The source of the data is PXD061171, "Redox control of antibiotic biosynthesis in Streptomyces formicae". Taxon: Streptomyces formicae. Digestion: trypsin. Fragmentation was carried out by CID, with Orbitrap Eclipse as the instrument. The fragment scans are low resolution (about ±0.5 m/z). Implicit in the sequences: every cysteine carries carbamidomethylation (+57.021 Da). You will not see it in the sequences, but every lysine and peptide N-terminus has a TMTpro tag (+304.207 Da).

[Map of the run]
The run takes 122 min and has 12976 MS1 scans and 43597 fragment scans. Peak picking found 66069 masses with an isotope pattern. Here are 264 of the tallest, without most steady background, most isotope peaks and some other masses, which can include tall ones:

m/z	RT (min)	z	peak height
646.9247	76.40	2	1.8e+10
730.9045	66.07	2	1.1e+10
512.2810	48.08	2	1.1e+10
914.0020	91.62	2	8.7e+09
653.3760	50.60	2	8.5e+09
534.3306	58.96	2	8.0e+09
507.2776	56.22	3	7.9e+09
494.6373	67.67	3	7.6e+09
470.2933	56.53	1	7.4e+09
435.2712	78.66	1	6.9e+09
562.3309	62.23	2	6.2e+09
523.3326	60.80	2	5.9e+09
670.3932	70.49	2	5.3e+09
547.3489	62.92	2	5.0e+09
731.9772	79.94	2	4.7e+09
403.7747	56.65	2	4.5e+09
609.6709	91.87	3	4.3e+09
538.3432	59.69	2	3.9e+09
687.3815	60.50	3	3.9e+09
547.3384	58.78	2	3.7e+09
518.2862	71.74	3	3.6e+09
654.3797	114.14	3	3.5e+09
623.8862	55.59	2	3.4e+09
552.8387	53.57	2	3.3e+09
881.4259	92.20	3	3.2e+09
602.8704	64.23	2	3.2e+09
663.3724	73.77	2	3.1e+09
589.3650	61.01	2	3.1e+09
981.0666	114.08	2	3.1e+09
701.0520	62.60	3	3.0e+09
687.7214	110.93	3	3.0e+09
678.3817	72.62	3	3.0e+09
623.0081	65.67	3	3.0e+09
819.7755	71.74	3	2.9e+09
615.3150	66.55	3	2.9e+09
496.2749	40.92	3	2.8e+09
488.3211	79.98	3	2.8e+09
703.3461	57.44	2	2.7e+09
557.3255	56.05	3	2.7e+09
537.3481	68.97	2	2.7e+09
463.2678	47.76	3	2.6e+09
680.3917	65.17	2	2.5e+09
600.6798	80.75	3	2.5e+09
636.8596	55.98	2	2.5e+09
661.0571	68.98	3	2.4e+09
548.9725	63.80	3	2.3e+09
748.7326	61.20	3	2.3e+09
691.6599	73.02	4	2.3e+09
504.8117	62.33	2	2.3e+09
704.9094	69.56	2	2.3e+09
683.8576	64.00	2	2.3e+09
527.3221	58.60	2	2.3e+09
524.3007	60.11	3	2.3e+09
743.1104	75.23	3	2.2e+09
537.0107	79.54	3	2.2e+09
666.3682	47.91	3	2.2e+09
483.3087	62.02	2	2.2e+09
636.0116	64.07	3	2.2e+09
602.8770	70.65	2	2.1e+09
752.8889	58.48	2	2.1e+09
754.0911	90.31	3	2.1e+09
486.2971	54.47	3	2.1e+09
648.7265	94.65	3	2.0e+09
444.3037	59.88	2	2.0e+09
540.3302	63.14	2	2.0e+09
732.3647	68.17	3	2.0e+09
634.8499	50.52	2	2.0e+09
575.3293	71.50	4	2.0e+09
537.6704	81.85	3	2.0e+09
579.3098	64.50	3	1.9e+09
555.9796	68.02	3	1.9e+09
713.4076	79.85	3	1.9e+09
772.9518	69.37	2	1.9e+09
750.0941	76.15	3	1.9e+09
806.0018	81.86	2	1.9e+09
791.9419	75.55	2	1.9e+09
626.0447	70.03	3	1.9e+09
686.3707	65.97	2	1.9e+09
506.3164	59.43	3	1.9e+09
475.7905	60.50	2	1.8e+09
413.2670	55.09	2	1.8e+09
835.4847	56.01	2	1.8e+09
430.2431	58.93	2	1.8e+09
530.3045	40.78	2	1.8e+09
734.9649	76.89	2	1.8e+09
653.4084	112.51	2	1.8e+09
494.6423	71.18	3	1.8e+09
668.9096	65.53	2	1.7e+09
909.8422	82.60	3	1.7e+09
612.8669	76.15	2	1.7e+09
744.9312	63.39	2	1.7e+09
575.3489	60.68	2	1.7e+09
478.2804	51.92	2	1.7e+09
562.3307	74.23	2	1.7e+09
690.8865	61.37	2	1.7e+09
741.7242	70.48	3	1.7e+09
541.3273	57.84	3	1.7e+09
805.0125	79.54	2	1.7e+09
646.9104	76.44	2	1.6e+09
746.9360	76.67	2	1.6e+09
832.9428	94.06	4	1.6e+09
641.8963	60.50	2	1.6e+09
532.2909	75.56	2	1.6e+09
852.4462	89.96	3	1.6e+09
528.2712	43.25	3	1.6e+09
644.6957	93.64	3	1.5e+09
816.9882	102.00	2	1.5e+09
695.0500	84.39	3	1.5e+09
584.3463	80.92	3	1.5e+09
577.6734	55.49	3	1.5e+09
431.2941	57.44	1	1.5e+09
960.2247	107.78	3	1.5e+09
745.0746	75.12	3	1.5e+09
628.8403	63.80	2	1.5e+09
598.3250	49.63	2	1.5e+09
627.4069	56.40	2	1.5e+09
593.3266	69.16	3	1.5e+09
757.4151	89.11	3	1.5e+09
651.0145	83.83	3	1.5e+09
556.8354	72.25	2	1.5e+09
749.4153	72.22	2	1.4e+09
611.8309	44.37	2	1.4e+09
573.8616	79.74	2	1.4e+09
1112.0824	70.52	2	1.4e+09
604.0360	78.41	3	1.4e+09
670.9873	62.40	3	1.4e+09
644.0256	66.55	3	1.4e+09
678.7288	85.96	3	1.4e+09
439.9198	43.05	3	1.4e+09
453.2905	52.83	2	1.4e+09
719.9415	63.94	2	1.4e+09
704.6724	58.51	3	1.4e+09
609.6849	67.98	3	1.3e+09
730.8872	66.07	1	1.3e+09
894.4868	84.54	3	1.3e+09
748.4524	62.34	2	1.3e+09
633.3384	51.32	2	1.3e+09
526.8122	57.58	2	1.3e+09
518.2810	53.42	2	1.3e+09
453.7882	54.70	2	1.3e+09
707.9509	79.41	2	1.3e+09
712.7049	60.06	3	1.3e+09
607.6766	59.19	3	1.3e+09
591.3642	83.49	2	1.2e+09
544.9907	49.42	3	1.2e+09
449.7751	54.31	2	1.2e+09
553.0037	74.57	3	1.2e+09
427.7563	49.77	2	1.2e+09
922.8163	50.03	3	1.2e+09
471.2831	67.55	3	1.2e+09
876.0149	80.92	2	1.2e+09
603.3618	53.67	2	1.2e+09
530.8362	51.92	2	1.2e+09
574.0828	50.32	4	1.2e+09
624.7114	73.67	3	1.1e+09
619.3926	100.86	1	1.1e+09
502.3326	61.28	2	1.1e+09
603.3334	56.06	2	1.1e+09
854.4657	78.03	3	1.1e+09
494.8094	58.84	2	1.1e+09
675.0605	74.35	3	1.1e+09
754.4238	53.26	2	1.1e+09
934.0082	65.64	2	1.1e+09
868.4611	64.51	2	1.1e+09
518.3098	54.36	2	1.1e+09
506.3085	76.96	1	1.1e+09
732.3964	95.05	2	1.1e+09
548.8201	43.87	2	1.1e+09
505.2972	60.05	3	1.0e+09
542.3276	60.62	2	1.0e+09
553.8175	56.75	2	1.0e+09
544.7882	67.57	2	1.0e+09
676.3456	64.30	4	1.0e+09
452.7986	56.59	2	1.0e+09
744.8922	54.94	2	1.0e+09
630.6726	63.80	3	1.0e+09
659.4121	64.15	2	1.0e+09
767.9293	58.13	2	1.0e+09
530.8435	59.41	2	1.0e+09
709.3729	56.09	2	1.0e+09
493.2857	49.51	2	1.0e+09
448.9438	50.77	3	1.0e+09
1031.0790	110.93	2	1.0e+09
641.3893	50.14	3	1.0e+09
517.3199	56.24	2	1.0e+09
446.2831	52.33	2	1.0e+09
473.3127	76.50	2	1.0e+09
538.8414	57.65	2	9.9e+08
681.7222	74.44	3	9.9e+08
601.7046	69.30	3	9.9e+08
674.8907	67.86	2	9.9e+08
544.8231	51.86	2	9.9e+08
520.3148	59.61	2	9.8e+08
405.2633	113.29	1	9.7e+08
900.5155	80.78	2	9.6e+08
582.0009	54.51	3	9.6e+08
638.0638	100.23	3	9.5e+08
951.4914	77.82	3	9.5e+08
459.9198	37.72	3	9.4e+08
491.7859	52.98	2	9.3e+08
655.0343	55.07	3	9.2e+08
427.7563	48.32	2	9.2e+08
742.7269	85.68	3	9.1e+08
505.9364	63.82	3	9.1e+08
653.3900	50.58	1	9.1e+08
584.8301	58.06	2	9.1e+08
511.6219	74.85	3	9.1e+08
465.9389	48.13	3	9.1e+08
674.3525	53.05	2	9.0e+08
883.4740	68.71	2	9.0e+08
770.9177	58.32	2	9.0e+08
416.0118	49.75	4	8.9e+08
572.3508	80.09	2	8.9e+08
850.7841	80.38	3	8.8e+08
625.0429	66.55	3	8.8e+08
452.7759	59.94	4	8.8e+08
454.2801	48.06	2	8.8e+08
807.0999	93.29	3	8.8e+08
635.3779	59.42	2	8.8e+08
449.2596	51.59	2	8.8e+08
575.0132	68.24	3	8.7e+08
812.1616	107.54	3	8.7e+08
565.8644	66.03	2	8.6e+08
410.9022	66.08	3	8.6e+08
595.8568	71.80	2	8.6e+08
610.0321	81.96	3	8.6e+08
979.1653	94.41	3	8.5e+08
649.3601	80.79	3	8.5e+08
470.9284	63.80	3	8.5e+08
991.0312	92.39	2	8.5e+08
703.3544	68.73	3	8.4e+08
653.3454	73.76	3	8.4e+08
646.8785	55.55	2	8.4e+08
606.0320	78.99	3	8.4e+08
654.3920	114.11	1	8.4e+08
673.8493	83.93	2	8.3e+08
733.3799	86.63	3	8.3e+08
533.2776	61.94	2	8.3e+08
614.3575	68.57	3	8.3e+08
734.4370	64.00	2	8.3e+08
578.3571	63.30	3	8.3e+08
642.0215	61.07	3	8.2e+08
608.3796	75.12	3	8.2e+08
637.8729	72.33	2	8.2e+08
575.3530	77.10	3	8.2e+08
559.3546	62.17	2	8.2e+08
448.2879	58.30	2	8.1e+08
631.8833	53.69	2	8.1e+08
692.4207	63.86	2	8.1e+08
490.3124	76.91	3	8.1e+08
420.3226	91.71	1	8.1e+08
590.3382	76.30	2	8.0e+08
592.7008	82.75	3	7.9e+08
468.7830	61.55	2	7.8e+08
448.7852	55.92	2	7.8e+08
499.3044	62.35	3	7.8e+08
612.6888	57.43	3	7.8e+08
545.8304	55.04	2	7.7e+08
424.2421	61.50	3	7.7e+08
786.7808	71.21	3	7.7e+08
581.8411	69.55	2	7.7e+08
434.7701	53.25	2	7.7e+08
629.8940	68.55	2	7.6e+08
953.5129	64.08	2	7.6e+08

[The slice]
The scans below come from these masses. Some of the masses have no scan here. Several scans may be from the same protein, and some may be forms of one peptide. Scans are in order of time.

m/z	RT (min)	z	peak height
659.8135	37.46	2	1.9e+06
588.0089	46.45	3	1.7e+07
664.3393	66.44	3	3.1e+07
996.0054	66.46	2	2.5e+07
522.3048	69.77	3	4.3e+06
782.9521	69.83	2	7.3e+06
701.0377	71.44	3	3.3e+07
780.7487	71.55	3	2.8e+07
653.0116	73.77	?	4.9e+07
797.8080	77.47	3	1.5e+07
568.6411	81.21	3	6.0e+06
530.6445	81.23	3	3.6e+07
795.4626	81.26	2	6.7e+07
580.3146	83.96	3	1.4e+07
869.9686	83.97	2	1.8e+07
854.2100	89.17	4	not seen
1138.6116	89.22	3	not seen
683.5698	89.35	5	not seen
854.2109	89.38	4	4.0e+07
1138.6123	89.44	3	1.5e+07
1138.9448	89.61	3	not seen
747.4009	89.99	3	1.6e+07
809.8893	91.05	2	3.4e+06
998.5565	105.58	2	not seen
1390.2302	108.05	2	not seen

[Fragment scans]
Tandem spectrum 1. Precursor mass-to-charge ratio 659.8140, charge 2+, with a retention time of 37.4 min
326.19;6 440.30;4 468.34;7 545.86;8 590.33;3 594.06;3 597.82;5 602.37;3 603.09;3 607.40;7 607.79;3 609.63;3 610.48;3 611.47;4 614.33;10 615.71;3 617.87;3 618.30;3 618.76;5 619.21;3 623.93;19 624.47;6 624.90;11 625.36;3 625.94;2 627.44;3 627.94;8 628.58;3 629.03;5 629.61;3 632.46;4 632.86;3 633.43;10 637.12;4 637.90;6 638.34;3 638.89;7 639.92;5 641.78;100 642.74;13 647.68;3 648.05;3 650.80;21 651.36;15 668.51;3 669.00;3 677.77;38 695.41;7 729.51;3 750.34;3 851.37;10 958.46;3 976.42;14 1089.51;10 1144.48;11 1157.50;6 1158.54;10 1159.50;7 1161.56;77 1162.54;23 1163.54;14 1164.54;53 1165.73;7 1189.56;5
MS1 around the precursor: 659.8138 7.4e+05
Proposed sequence: YTCSCPAR
Assignment confidence: moderate
Matched peaks: y5 590.33 | y6 750.34 | y7 851.37 | b1 468.34 | b3 729.51 | b5 976.42 | b7 1144.48 | y3-NH3 326.19 | b5-H2O 958.46 | a1 440.30 | prec-H2O++ 650.80

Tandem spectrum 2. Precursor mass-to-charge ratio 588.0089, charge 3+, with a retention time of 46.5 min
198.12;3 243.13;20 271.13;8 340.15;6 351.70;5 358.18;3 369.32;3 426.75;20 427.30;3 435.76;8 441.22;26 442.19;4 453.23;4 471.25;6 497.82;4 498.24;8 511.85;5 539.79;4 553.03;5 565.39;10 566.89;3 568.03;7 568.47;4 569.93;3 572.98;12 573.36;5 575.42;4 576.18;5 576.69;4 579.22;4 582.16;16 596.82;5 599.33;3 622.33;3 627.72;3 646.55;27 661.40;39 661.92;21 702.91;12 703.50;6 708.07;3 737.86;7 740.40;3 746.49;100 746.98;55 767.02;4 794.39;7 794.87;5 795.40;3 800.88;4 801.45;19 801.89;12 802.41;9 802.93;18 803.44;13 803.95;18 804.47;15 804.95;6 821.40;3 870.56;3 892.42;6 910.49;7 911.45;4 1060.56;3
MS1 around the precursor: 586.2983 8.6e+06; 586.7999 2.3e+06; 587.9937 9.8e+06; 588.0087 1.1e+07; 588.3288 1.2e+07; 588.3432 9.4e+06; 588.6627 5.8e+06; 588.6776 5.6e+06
Proposed sequence: KDAVLADHER
Assignment confidence: high
Matched peaks: y3 441.22 | y6 740.40 | y8 910.49 | b2++ 426.75 | b5++ 568.47 | b7++ 661.40 | prec-H2O+++ 582.16 | y3 isotope 442.19 | y8 isotope 911.45

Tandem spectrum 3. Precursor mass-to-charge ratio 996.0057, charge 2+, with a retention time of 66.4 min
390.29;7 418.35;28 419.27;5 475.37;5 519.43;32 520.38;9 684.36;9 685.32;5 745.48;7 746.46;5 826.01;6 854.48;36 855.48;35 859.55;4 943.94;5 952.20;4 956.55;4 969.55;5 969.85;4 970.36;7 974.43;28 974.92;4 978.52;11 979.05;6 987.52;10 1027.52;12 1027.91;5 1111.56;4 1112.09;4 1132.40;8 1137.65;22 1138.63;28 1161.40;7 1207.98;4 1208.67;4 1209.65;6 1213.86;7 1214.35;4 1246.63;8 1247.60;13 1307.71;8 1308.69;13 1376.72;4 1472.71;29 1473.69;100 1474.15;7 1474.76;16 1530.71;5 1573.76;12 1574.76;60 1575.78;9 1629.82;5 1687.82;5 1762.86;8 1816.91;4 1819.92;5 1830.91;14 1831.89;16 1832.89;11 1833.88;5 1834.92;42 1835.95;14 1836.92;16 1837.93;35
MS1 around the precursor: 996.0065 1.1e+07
Proposed sequence: LTPENYDAVSYASTR
Assignment confidence: very high
Matched peaks: y6 684.36 | y8 854.48 | y9 969.55 | y11 1246.63 | y13 1472.71 | y14 1573.76 | b1 418.35 | b2 519.43 | b4 745.48 | b5 859.55 | b7 1137.65 | b8 1208.67 | b9 1307.71 | b14 1816.91 | b10-H2O 1376.72 | a1 390.29 | a13 1687.82 | b1 isotope 419.27 | b2 isotope 520.38 | y6 isotope 685.32

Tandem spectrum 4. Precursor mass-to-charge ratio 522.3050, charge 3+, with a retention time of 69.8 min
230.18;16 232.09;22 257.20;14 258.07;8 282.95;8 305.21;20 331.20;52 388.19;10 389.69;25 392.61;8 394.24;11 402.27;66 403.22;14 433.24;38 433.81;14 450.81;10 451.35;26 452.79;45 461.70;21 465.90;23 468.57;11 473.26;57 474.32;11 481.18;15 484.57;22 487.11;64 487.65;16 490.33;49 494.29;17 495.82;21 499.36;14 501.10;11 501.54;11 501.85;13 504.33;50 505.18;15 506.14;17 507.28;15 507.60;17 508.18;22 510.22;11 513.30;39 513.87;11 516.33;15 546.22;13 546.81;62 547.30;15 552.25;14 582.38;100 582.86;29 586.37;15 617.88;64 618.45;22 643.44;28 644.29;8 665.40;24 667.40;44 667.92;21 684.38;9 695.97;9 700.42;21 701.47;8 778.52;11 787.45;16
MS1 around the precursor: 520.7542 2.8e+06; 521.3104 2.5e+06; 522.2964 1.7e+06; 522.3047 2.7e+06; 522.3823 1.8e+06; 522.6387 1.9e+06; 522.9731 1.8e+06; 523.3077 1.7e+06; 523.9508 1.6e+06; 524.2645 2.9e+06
Proposed sequence: SSSVLSGGLAAVGR
Assignment confidence: very high
Matched peaks: y2 232.09 | y3 331.20 | y4 402.27 | y5 473.26 | y6 586.37 | y7 643.44 | y8 700.42 | y9 787.45 | y9++ 394.24 | y10++ 450.81 | b4 665.40 | b5 778.52 | b8++ 490.33 | b9++ 546.81 | b10++ 582.38 | b11++ 617.88 | b12++ 667.40 | b13++ 695.97 | b7-H2O++ 452.79 | y4 isotope 403.22 | y5 isotope 474.32 | y7 isotope 644.29 | y8 isotope 701.47

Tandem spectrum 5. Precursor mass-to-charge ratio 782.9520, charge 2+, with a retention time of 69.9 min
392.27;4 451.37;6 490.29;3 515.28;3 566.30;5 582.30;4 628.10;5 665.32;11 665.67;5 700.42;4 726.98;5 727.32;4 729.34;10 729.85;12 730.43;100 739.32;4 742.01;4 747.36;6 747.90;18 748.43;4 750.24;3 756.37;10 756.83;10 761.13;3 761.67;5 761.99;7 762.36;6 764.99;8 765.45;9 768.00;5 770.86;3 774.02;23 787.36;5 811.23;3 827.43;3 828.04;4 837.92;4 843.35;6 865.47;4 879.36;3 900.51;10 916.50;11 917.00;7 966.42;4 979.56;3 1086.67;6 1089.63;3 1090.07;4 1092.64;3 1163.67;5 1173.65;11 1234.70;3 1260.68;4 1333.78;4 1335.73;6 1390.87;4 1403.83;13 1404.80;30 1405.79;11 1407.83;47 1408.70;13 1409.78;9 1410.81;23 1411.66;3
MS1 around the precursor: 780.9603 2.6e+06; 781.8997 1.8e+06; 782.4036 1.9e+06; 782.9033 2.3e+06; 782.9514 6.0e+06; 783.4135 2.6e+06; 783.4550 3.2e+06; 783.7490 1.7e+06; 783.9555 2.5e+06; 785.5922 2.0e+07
The same neutral mass as scan 4, at another charge and at about the same time. Recurring here: scan 4's b4, y8 and y9.
Proposed sequence: SSSVLSGGLAAVGR
Assignment confidence: high
Matched peaks: y8 700.42 | y9 787.36 | y10 900.51 | y12 1086.67 | y13 1173.65 | b1 392.27 | b3 566.30 | b4 665.32 | b6 865.47 | b8 979.56 | b9 1092.64 | b10 1163.67 | b11 1234.70 | b12 1333.78 | b13 1390.87 | a2 451.37 | prec-H2O++ 774.02

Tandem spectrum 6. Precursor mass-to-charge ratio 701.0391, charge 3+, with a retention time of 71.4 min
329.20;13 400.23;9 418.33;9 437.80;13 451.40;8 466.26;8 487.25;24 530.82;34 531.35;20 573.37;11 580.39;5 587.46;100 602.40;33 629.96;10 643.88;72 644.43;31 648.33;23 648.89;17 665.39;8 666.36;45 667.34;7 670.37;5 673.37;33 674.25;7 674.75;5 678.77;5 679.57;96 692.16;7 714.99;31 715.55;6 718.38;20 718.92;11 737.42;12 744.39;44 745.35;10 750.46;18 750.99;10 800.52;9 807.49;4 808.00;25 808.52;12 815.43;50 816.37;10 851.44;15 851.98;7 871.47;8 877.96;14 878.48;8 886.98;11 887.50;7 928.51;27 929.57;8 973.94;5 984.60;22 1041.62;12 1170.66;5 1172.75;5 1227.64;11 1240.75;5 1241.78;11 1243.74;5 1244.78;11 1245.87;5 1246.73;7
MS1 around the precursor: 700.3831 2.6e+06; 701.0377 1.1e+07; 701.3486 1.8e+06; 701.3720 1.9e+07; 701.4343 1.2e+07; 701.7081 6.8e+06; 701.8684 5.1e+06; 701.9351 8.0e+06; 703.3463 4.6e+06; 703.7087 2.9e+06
Proposed sequence: FVDAHGELLAAADSAPGR
Assignment confidence: very high
Matched peaks: y3 329.20 | y4 400.23 | y5 487.25 | y6 602.40 | y7 673.37 | y8 744.39 | y9 815.43 | y10 928.51 | y11 1041.62 | y12 1170.66 | y13 1227.64 | y15++ 718.38 | b3 666.36 | b4 737.42 | b5++ 437.80 | b6++ 466.26 | b7++ 530.82 | b8++ 587.46 | b9++ 643.88 | b10++ 679.57 | b11++ 714.99 | b12++ 750.46 | b13++ 808.00 | b14++ 851.44 | b15++ 886.98 | b3-H2O 648.33 | b10-H2O++ 670.37 | b15-H2O++ 877.96 | b3 isotope 667.34 | y7 isotope 674.25 | y8 isotope 745.35 | y9 isotope 816.37 | y10 isotope 929.57

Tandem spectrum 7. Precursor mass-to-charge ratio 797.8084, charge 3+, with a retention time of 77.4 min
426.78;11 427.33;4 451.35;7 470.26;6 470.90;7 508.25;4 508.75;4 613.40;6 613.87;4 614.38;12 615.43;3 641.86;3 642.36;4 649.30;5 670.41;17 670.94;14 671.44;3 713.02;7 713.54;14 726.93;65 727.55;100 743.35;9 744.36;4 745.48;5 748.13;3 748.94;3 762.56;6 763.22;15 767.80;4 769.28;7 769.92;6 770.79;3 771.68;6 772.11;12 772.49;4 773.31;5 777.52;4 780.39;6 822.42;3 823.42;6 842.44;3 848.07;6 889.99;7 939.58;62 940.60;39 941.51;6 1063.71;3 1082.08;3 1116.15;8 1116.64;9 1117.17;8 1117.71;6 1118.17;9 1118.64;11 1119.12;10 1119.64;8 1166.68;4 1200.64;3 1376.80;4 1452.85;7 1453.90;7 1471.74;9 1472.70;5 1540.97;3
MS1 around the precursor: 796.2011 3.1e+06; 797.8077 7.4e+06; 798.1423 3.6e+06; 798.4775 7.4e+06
Proposed sequence: KDYPLGGIPVEYK
Assignment confidence: very high
Matched peaks: y1 451.35 | y2 614.38 | y3 743.35 | y4 842.44 | y5 939.58 | y5++ 470.26 | y8 1166.68 | y10 1376.80 | b2++ 426.78 | b5++ 613.40 | b6++ 641.86 | b7++ 670.41 | b8 1452.85 | b8++ 726.93 | y2 isotope 615.43 | y3 isotope 744.36 | y5 isotope 940.60 | b8 isotope 1453.90

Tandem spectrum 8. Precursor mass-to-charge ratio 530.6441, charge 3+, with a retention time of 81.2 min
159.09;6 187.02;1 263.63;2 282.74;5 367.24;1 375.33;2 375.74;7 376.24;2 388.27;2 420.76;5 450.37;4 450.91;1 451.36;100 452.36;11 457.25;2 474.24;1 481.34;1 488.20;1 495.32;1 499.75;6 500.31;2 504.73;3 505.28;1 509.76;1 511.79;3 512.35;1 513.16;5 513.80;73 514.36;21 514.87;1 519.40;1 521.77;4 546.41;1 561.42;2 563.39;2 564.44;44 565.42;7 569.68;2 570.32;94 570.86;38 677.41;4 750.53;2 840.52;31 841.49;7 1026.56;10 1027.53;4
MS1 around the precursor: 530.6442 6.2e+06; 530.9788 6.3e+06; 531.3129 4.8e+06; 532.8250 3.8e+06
Proposed sequence: TGVDYWLK
Assignment confidence: very high
Matched peaks: y1 451.36 | y2 564.44 | y2++ 282.74 | y3 750.53 | y3++ 375.74 | y4++ 457.25 | b4 677.41 | b5 840.52 | b5++ 420.76 | b6 1026.56 | b6++ 513.80 | b7++ 570.32 | b6-H2O++ 504.73 | b7-H2O++ 561.42 | immonium W 159.09 | y1 isotope 452.36 | y2 isotope 565.42 | b5 isotope 841.49 | b6 isotope 1027.53

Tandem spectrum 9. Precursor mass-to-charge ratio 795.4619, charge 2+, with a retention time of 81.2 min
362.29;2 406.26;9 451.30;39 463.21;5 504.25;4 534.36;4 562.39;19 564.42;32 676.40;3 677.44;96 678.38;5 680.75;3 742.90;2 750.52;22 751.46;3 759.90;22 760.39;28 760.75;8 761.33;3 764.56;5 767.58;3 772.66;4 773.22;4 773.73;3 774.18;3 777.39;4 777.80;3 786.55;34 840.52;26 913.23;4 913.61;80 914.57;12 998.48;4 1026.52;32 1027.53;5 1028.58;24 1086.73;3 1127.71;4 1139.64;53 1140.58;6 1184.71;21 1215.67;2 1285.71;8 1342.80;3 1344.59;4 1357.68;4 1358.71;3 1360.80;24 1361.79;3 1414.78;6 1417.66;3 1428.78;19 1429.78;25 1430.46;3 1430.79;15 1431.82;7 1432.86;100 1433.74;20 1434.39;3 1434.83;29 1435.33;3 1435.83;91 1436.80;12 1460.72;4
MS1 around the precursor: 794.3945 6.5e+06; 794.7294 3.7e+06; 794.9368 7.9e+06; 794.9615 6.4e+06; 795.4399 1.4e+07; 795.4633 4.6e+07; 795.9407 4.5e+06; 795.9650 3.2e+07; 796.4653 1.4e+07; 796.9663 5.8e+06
The same neutral mass as scan 8, at another charge and at about the same time. Recurring here: scan 8's b4, b5, b6, y1, y2 and y3.
Proposed sequence: TGVDYWLK
Assignment confidence: very high
Matched peaks: y1 451.30 | y2 564.42 | y3 750.52 | y4 913.61 | y5 1028.58 | y6 1127.71 | y7 1184.71 | b1 406.26 | b2 463.21 | b3 562.39 | b4 677.44 | b5 840.52 | b6 1026.52 | b7 1139.64 | a3 534.36 | prec-H2O++ 786.55 | b4 isotope 678.38 | y3 isotope 751.46 | y4 isotope 914.57 | b6 isotope 1027.53 | b7 isotope 1140.58

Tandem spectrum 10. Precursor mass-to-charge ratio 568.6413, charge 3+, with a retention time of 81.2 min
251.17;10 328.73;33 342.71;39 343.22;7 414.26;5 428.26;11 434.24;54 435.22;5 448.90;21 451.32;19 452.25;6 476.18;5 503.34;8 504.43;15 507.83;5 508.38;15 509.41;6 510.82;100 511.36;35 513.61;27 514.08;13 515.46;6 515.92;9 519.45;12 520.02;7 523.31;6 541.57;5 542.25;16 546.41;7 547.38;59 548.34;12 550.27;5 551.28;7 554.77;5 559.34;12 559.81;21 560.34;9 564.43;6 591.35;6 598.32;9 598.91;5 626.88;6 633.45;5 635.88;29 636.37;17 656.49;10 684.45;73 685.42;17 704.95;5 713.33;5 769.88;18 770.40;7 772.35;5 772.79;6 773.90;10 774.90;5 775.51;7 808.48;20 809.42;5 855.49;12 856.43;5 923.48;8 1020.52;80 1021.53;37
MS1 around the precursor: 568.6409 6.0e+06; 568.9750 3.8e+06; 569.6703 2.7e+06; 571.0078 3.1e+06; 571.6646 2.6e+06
Proposed sequence: ELHPDERPFLF
Assignment confidence: very high
Matched peaks: y4 523.31 | y6 808.48 | y7 923.48 | y8 1020.52 | y8++ 510.82 | y10++ 635.88 | b1 434.24 | b2 547.38 | b3 684.45 | b3++ 342.71 | b5++ 448.90 | b7++ 591.35 | b9++ 713.33 | b10++ 769.88 | y10-H2O++ 626.88 | b6-H2O++ 504.43 | a2 519.45 | a3 656.49 | b6++ or b10+++ 513.61 | b1 isotope 435.22 | b2 isotope 548.34 | b3 isotope 685.42 | y6 isotope 809.42 | y8 isotope 1021.53

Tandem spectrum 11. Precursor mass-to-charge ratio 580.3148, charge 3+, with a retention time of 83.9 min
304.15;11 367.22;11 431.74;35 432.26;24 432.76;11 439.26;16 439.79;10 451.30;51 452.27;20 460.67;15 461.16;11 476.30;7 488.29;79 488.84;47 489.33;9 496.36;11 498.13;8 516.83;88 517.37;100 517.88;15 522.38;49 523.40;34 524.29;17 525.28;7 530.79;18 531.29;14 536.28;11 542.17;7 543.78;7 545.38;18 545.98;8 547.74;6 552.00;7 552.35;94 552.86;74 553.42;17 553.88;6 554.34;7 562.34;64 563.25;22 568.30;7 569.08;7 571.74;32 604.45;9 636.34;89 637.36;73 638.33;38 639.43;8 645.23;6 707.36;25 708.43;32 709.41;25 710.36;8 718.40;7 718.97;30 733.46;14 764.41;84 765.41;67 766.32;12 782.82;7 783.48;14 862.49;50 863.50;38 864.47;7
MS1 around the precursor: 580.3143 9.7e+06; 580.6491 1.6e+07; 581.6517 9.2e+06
Proposed sequence: SVLEELGAGQFER
Assignment confidence: very high
Matched peaks: y2 304.15 | y3 451.30 | y5 636.34 | y6 707.36 | y7 764.41 | y8++ 439.26 | y10++ 568.30 | b3 604.45 | b4 733.46 | b5 862.49 | b6++ 488.29 | b7++ 516.83 | b8++ 552.35 | b11++ 718.40 | y3 isotope 452.27

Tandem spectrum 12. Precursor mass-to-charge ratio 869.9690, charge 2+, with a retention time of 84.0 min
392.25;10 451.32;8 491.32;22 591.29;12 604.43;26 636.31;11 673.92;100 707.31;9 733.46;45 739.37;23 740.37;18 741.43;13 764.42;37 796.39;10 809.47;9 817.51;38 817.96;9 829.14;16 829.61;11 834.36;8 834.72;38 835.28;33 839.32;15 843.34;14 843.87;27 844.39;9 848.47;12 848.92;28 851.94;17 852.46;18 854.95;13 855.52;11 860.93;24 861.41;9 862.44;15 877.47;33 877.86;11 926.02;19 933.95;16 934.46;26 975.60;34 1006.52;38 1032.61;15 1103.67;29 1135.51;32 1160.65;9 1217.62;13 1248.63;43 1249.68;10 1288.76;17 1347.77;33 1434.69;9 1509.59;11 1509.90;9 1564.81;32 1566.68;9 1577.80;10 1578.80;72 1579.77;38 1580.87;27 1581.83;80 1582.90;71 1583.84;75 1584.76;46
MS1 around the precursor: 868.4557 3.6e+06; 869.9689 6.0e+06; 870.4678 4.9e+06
Same neutral mass as scan 11, in a different charge state and at about the same time. Recurring here: that scan's b3, b4, b5, y3, y5, y6 and y7.
Proposed sequence: SVLEELGAGQFER
Assignment confidence: very high
Matched peaks: y3 451.32 | y5 636.31 | y6 707.31 | y7 764.42 | y8 877.47 | y9 1006.52 | y10 1135.51 | y11 1248.63 | y12 1347.77 | b1 392.25 | b2 491.32 | b3 604.43 | b4 733.46 | b5 862.44 | b6 975.60 | b7 1032.61 | b8 1103.67 | b9 1160.65 | b10 1288.76 | b12 1564.81 | prec-H2O++ 860.93 | y11 isotope 1249.68

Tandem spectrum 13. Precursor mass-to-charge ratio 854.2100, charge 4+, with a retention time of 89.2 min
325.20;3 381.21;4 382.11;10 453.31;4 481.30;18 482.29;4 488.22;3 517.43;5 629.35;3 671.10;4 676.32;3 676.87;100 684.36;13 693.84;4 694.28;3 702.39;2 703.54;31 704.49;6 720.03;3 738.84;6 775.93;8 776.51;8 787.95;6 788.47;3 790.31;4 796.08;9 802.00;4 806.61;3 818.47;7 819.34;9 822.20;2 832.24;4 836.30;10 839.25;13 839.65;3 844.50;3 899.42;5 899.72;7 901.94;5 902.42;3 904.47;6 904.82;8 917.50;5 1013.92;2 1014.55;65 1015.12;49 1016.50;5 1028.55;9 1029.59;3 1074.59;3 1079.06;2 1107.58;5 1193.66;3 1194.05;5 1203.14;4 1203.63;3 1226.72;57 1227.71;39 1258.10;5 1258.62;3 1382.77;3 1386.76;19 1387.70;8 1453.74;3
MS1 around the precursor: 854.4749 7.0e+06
Proposed sequence: VLWPVEDGGEPQDLGQVVTEAEPGKR
Assignment confidence: high
Matched peaks: y6++ 481.30 | y13++ 844.50 | y16++ 1014.55 | y16+++ 676.87 | y17++ 1079.06 | y18++ 1107.58 | y20++ 1193.66 | y20+++ 796.08 | y21++ 1258.10 | y21+++ 839.25 | y23+++ 904.82 | b2 517.43 | b3 703.54 | b5 899.72 | b6 1028.55 | b10 1386.76 | b20++ 1226.72 | b3 isotope 704.49 | b6 isotope 1029.59 | b10 isotope 1387.70

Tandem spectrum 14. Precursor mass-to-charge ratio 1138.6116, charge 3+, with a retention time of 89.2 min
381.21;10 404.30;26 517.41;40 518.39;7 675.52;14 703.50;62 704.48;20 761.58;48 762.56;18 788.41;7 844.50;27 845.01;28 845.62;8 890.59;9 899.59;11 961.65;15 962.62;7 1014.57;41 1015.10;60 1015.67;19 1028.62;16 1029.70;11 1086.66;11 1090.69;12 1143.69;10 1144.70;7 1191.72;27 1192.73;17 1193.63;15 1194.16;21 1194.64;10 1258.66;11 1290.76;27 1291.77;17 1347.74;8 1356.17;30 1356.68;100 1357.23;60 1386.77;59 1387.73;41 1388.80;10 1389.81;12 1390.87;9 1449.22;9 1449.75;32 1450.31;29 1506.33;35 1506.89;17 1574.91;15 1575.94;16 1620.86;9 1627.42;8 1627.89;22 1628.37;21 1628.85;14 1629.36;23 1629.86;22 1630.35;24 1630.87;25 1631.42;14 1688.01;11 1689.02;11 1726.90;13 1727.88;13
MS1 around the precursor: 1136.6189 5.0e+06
The same neutral mass as scan 13, at another charge and at about the same time. Shared peaks include that scan's b2, b3, b5, b6, b10, y13++ and y16++.
Proposed sequence: VLWPVEDGGEPQDLGQVVTEAEPGKR
Assignment confidence: very high
Matched peaks: y4 761.58 | y5 890.59 | y6 961.65 | y7 1090.69 | y8 1191.72 | y9 1290.76 | y10 1389.81 | y12 1574.91 | y12++ 788.41 | y13 1688.01 | y13++ 844.50 | y16++ 1014.57 | y23++ 1356.68 | y24++ 1449.22 | b1 404.30 | b2 517.41 | b3 703.50 | b5 899.59 | b6 1028.62 | b7 1143.69 | b10 1386.77 | b13 1726.90 | a3 675.52 | b2 isotope 518.39 | b3 isotope 704.48 | y4 isotope 762.56 | y6 isotope 962.62 | b6 isotope 1029.70 | b7 isotope 1144.70 | y8 isotope 1192.73 | y9 isotope 1291.77 | b10 isotope 1387.73 | y10 isotope 1390.87 | y12 isotope 1575.94 | y13 isotope 1689.02 | b13 isotope 1727.88

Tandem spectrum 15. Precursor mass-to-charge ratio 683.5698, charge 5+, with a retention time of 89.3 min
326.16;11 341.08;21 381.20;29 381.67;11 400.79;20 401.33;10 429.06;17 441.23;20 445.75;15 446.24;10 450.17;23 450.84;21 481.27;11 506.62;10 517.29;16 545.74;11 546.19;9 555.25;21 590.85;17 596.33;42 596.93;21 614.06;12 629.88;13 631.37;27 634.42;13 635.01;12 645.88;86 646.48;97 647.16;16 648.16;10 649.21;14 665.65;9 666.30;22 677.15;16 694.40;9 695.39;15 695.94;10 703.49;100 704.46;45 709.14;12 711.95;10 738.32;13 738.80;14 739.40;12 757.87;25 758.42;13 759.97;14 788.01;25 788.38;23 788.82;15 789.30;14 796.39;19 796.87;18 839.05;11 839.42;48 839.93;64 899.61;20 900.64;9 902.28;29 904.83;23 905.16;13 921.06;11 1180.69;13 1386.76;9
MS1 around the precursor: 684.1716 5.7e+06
Same neutral mass as scan 14, at another charge and at about the same time. The peaks in common include scan 14's b2, b3, b5, b10 and y12++.
Proposed sequence: VLWPVEDGGEPQDLGQVVTEAEPGKR
Assignment confidence: very high
Matched peaks: y5++ 445.75 | y6++ 481.27 | y8++ 596.33 | y9++ 645.88 | y10++ 695.39 | y12++ 788.01 | y14++ 902.28 | y20+++ 796.39 | y21+++ 839.42 | b2 517.29 | b3 703.49 | b5 899.61 | b10 1386.76 | y3-H2O 646.48 | b3 isotope 704.46 | b5 isotope 900.64

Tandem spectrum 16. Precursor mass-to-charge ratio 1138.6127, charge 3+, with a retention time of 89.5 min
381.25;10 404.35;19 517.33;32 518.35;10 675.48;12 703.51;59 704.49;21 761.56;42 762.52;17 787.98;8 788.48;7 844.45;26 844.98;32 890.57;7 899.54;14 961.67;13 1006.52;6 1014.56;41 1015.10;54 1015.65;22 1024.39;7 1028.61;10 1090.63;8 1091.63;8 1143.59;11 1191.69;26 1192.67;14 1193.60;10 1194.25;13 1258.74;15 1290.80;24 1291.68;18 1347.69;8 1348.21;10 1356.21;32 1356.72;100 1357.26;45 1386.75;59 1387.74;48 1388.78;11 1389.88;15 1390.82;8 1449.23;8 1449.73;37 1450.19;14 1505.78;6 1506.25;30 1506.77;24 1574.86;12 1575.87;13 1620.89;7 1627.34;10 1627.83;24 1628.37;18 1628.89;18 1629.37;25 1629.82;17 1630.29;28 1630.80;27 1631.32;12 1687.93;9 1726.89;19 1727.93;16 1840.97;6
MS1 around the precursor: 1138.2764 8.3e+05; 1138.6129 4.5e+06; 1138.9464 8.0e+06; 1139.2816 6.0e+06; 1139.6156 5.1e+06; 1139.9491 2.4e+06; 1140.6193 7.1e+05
Same precursor as scan 14 and at about the same time. The peaks in common include that scan's y9, y10, y12, y12++, y13, y13++, y16++ and y23++.
Proposed sequence: VLWPVEDGGEPQDLGQVVTEAEPGKR
Assignment confidence: very high
Matched peaks: y4 761.56 | y4++ 381.25 | y5 890.57 | y6 961.67 | y7 1090.63 | y8 1191.69 | y9 1290.80 | y10 1389.88 | y12 1574.86 | y12++ 787.98 | y13 1687.93 | y13++ 844.98 | y16++ 1014.56 | y23++ 1356.21 | y24++ 1449.73 | y25++ 1506.25 | b1 404.35 | b2 517.33 | b3 703.51 | b5 899.54 | b6 1028.61 | b7 1143.59 | b10 1386.75 | b13 1726.89 | a3 675.48 | b2 isotope 518.35 | b3 isotope 704.49 | y4 isotope 762.52 | y8 isotope 1192.67 | y9 isotope 1291.68 | b10 isotope 1387.74 | y10 isotope 1390.82 | y12 isotope 1575.87 | b13 isotope 1727.93

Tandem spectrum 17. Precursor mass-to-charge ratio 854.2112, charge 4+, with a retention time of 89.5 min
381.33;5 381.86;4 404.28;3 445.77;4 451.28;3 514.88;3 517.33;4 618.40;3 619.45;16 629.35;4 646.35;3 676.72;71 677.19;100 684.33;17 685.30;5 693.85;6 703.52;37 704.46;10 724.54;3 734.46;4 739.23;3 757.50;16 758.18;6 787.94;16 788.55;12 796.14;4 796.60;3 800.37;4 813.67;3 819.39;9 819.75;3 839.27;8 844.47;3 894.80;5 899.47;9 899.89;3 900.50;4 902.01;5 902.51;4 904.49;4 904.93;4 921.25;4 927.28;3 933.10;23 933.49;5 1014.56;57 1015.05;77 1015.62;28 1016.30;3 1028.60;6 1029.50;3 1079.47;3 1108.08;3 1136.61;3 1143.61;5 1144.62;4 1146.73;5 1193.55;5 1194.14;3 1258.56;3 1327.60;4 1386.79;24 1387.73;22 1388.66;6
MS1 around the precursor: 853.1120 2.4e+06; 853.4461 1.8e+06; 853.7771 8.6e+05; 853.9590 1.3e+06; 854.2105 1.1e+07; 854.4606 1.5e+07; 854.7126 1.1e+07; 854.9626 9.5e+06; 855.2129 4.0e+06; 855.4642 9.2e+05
Same neutral mass as scan 16, in a different charge state and at about the same time. Recurring here: scan 16's b2, b3, b5, b6, b7, b10, y12++ and y16++.
Proposed sequence: VLWPVEDGGEPQDLGQVVTEAEPGKR
Assignment confidence: very high
Matched peaks: y12++ 787.94 | y13++ 844.47 | y14++ 902.01 | y16++ 1015.05 | y16+++ 677.19 | y20++ 1193.55 | y21+++ 839.27 | b1 404.28 | b2 517.33 | b3 703.52 | b4 800.37 | b5 899.47 | b6 1028.60 | b7 1143.61 | b10 1386.79 | b3 isotope 704.46 | b6 isotope 1029.50 | b7 isotope 1144.62 | b10 isotope 1387.73

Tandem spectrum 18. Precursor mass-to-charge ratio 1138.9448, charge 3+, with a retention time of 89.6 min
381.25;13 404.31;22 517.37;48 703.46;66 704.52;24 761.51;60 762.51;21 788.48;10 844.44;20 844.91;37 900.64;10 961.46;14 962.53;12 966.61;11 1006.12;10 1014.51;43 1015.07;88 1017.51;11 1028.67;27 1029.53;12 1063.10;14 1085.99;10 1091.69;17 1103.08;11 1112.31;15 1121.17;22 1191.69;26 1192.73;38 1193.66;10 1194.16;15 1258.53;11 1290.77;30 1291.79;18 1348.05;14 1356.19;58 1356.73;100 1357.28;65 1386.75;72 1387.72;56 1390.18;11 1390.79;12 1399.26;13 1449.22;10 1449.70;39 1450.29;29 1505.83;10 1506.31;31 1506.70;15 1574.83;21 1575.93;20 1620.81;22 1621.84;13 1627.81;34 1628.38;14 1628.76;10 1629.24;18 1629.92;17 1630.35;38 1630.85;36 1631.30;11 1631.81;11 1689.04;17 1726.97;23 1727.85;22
Against scan 16, the neutral mass is about 1.00 Da heavier. Recurring here: that scan's y4, y4++, y8, y9, y12++, y13++, y24++ and y25++.
Proposed sequence: VLWPVEDGGEPQDLGQ[Deamidated]VVTEAEPGKR
Assignment confidence: low
Alternative assignments: VLWPVEDGGEPQDLGQVVTEAEPGKR isolated at M+1 (very low); VLWPVEDGGEPQ[Deamidated]DLGQVVTEAEPGKR (very low)
Matched peaks under the best match: y4 761.51 | y4++ 381.25 | y8 1191.69 | y9 1290.77 | y12 1575.93 | y12++ 788.48 | y13 1689.04 | y13++ 844.91 | y15++ 966.61 | y16++ 1015.07 | y20++ 1194.16 | y21++ 1258.53 | y23++ 1356.73 | y24++ 1449.70 | y25++ 1506.31 | b1 404.31 | b2 517.37 | b3 703.46 | b6 1028.67 | b10 1386.75 | b13 1726.97 | b17++ 1063.10 | b25++ 1620.81 | y16-H2O++ 1006.12 | b3 isotope 704.52 | y4 isotope 762.51 | b6 isotope 1029.53 | y9 isotope 1291.79 | b10 isotope 1387.72 | b13 isotope 1727.85

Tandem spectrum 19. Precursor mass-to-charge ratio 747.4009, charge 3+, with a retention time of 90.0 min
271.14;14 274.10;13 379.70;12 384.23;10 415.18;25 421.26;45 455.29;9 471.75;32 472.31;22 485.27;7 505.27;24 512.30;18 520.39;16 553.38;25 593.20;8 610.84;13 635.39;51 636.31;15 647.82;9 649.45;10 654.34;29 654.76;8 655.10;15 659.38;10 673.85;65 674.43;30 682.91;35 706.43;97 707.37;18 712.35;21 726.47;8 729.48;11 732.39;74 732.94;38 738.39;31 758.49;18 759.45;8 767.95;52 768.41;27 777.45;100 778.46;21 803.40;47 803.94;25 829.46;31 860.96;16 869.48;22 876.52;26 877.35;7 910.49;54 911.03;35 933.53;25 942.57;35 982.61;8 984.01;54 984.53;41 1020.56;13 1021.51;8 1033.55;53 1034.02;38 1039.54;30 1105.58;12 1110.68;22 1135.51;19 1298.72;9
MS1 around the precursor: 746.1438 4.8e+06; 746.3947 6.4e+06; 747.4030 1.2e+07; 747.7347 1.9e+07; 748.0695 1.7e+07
Proposed sequence: AEPGVALYDSGVAADVFVR
Assignment confidence: very high
Matched peaks: y2 274.10 | y3 421.26 | y4 520.39 | y5 635.39 | y6 706.43 | y7 777.45 | y8 876.52 | y9 933.53 | y10 1020.56 | y11 1135.51 | y12 1298.72 | b2 505.27 | b4 659.38 | b5 758.49 | b6 829.46 | b7 942.57 | b8 1105.58 | b9++ 610.84 | b10++ 654.34 | b11++ 682.91 | b12++ 732.39 | b13++ 767.95 | b14++ 803.40 | b15++ 860.96 | b16++ 910.49 | b17++ 984.01 | b18++ 1033.55 | b11-H2O++ 673.85 | y5 isotope 636.31 | y6 isotope 707.37 | y7 isotope 778.46 | y8 isotope 877.35 | y10 isotope 1021.51

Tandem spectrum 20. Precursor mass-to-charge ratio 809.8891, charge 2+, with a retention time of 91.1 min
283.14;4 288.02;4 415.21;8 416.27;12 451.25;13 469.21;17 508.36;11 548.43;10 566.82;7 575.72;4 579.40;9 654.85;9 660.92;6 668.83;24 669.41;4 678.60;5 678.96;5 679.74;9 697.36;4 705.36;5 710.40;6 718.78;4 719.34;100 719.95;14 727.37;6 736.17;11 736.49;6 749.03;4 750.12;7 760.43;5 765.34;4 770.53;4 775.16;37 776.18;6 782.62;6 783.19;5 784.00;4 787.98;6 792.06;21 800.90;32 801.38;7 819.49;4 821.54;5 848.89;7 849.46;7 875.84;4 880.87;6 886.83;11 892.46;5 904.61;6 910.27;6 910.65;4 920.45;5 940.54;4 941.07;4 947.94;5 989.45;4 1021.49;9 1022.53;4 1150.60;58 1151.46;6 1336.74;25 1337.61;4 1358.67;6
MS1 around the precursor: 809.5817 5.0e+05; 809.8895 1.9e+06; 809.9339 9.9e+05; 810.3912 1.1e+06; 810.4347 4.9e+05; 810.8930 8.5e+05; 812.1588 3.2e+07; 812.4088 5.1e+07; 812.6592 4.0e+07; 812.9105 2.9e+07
Proposed sequence: VNDWTTEWTY
Assignment confidence: very high
Matched peaks: y2 283.14 | y3 469.21 | b4 819.49 | b5 920.45 | b6 1021.49 | b7 1150.60 | b8 1336.74 | y3-H2O 451.25 | a5 892.46 | prec-H2O++ 800.90 | b6 isotope 1022.53 | b7 isotope 1151.46 | b8 isotope 1337.61

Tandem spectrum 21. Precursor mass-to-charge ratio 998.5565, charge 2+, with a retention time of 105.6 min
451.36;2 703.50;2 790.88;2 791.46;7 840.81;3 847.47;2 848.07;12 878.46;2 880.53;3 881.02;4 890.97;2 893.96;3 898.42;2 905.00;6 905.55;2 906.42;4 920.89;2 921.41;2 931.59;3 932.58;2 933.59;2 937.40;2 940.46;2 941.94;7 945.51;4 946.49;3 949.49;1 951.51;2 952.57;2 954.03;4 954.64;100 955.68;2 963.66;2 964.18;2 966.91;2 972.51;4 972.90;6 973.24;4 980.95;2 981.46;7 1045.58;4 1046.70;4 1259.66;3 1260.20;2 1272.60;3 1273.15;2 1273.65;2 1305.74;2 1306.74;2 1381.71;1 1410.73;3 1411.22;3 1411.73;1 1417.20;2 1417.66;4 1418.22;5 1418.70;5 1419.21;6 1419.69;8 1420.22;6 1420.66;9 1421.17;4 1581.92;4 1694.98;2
Proposed sequence: no peptide assigned

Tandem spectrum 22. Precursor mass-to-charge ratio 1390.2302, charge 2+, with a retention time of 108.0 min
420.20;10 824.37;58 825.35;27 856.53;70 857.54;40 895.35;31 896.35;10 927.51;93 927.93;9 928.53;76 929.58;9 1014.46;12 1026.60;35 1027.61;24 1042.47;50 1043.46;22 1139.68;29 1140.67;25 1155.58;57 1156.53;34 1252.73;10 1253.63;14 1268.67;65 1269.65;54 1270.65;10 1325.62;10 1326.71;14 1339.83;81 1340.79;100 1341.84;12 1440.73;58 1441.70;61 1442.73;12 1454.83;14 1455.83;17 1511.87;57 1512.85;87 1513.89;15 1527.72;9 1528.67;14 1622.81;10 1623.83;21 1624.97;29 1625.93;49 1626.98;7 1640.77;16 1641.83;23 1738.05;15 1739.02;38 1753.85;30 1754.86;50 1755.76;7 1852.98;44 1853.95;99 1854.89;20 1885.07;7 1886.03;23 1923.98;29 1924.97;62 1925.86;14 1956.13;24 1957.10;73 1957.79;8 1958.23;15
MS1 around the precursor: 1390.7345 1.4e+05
Proposed sequence: DCEDAFLLGDSLLVAPVLESGVR
Assignment confidence: very high
Matched peaks: y8 856.53 | y9 927.51 | y10 1026.60 | y11 1139.68 | y12 1252.73 | y13 1339.83 | y14 1454.83 | y15 1511.87 | y16 1624.97 | y17 1738.05 | y18 1885.07 | y19 1956.13 | b1 420.20 | b4 824.37 | b5 895.35 | b6 1042.47 | b7 1155.58 | b8 1268.67 | b9 1325.62 | b10 1440.73 | b11 1527.72 | b12 1640.77 | b13 1753.85 | b14 1852.98 | b15 1923.98 | b12-H2O 1622.81 | a6 1014.46 | b4 isotope 825.35 | y8 isotope 857.54 | b5 isotope 896.35 | y10 isotope 1027.61 | b6 isotope 1043.46 | y11 isotope 1140.67 | b7 isotope 1156.53 | b8 isotope 1269.65 | b10 isotope 1441.70

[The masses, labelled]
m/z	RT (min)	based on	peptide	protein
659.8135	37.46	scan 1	YTCSCPAR (uncertain)	PNPLA domain-containing protein (A0A291QJW7), if the peptide is right
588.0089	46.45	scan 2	KDAVLADHER	Lipoprotein (A0A291QAW0)
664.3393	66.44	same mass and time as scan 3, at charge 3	LTPENYDAVSYASTR	PNPLA domain-containing protein (A0A291QJW7)
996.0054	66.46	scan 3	LTPENYDAVSYASTR	PNPLA domain-containing protein (A0A291QJW7)
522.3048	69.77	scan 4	SSSVLSGGLAAVGR	PNPLA domain-containing protein (A0A291QJW7)
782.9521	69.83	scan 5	SSSVLSGGLAAVGR	PNPLA domain-containing protein (A0A291QJW7)
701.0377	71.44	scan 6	FVDAHGELLAAADSAPGR	PNPLA domain-containing protein (A0A291QJW7)
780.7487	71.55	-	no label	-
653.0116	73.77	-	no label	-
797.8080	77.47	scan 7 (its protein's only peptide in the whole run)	KDYPLGGIPVEYK	nuoC (rests on one peptide)
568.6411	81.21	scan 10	ELHPDERPFLF	Alpha-glucosidase (A0A291Q332)
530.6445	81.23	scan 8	TGVDYWLK	PNPLA domain-containing protein (A0A291QJW7)
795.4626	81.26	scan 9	TGVDYWLK	PNPLA domain-containing protein (A0A291QJW7)
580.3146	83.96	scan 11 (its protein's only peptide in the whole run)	SVLEELGAGQFER	Adenylyl cyclase class-3 (A0A291Q9N2) (rests on one peptide)
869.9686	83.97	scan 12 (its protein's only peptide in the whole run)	SVLEELGAGQFER	Adenylyl cyclase class-3 (A0A291Q9N2) (rests on one peptide)
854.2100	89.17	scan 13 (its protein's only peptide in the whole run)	VLWPVEDGGEPQDLGQVVTEAEPGKR	Transcriptional regulator, ArsR family (A0A291QL40) (rests on one peptide)
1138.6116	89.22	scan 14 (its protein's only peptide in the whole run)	VLWPVEDGGEPQDLGQVVTEAEPGKR	Transcriptional regulator, ArsR family (A0A291QL40) (rests on one peptide)
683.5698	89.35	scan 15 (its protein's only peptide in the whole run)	VLWPVEDGGEPQDLGQVVTEAEPGKR	Transcriptional regulator, ArsR family (A0A291QL40) (rests on one peptide)
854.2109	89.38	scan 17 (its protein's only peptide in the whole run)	VLWPVEDGGEPQDLGQVVTEAEPGKR	Transcriptional regulator, ArsR family (A0A291QL40) (rests on one peptide)
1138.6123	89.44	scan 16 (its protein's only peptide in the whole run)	VLWPVEDGGEPQDLGQVVTEAEPGKR	Transcriptional regulator, ArsR family (A0A291QL40) (rests on one peptide)
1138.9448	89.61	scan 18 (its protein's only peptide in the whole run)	VLWPVEDGGEPQDLGQ[Deamidated]VVTEAEPGKR (uncertain)	Transcriptional regulator, ArsR family (A0A291QL40), if the peptide is right (rests on one peptide)
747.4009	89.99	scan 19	AEPGVALYDSGVAADVFVR	Alpha-glucosidase (A0A291Q332)
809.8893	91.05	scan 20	VNDWTTEWTY	L-malyl-CoA/beta-methylmalyl-CoA lyase, actinobacterial type (A0A291QK24)
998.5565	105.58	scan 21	no label	-
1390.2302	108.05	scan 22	DCEDAFLLGDSLLVAPVLESGVR	Alpha-glucosidase (A0A291Q332)

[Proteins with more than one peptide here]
- Scans 3, 4, 5, 6, 8 and 9: 4 peptides of PNPLA domain-containing protein (KY5_6746c, A0A291QJW7). These scans cover residues 45-58, 62-69, 168-182 and 289-306 of its 316 residues. Scan 1 may belong here too.
- Scans 10, 19 and 22: 3 peptides of Alpha-glucosidase (KY5_1123, A0A291Q332). These scans cover residues 376-394, 493-503 and 644-666 of its 786 residues.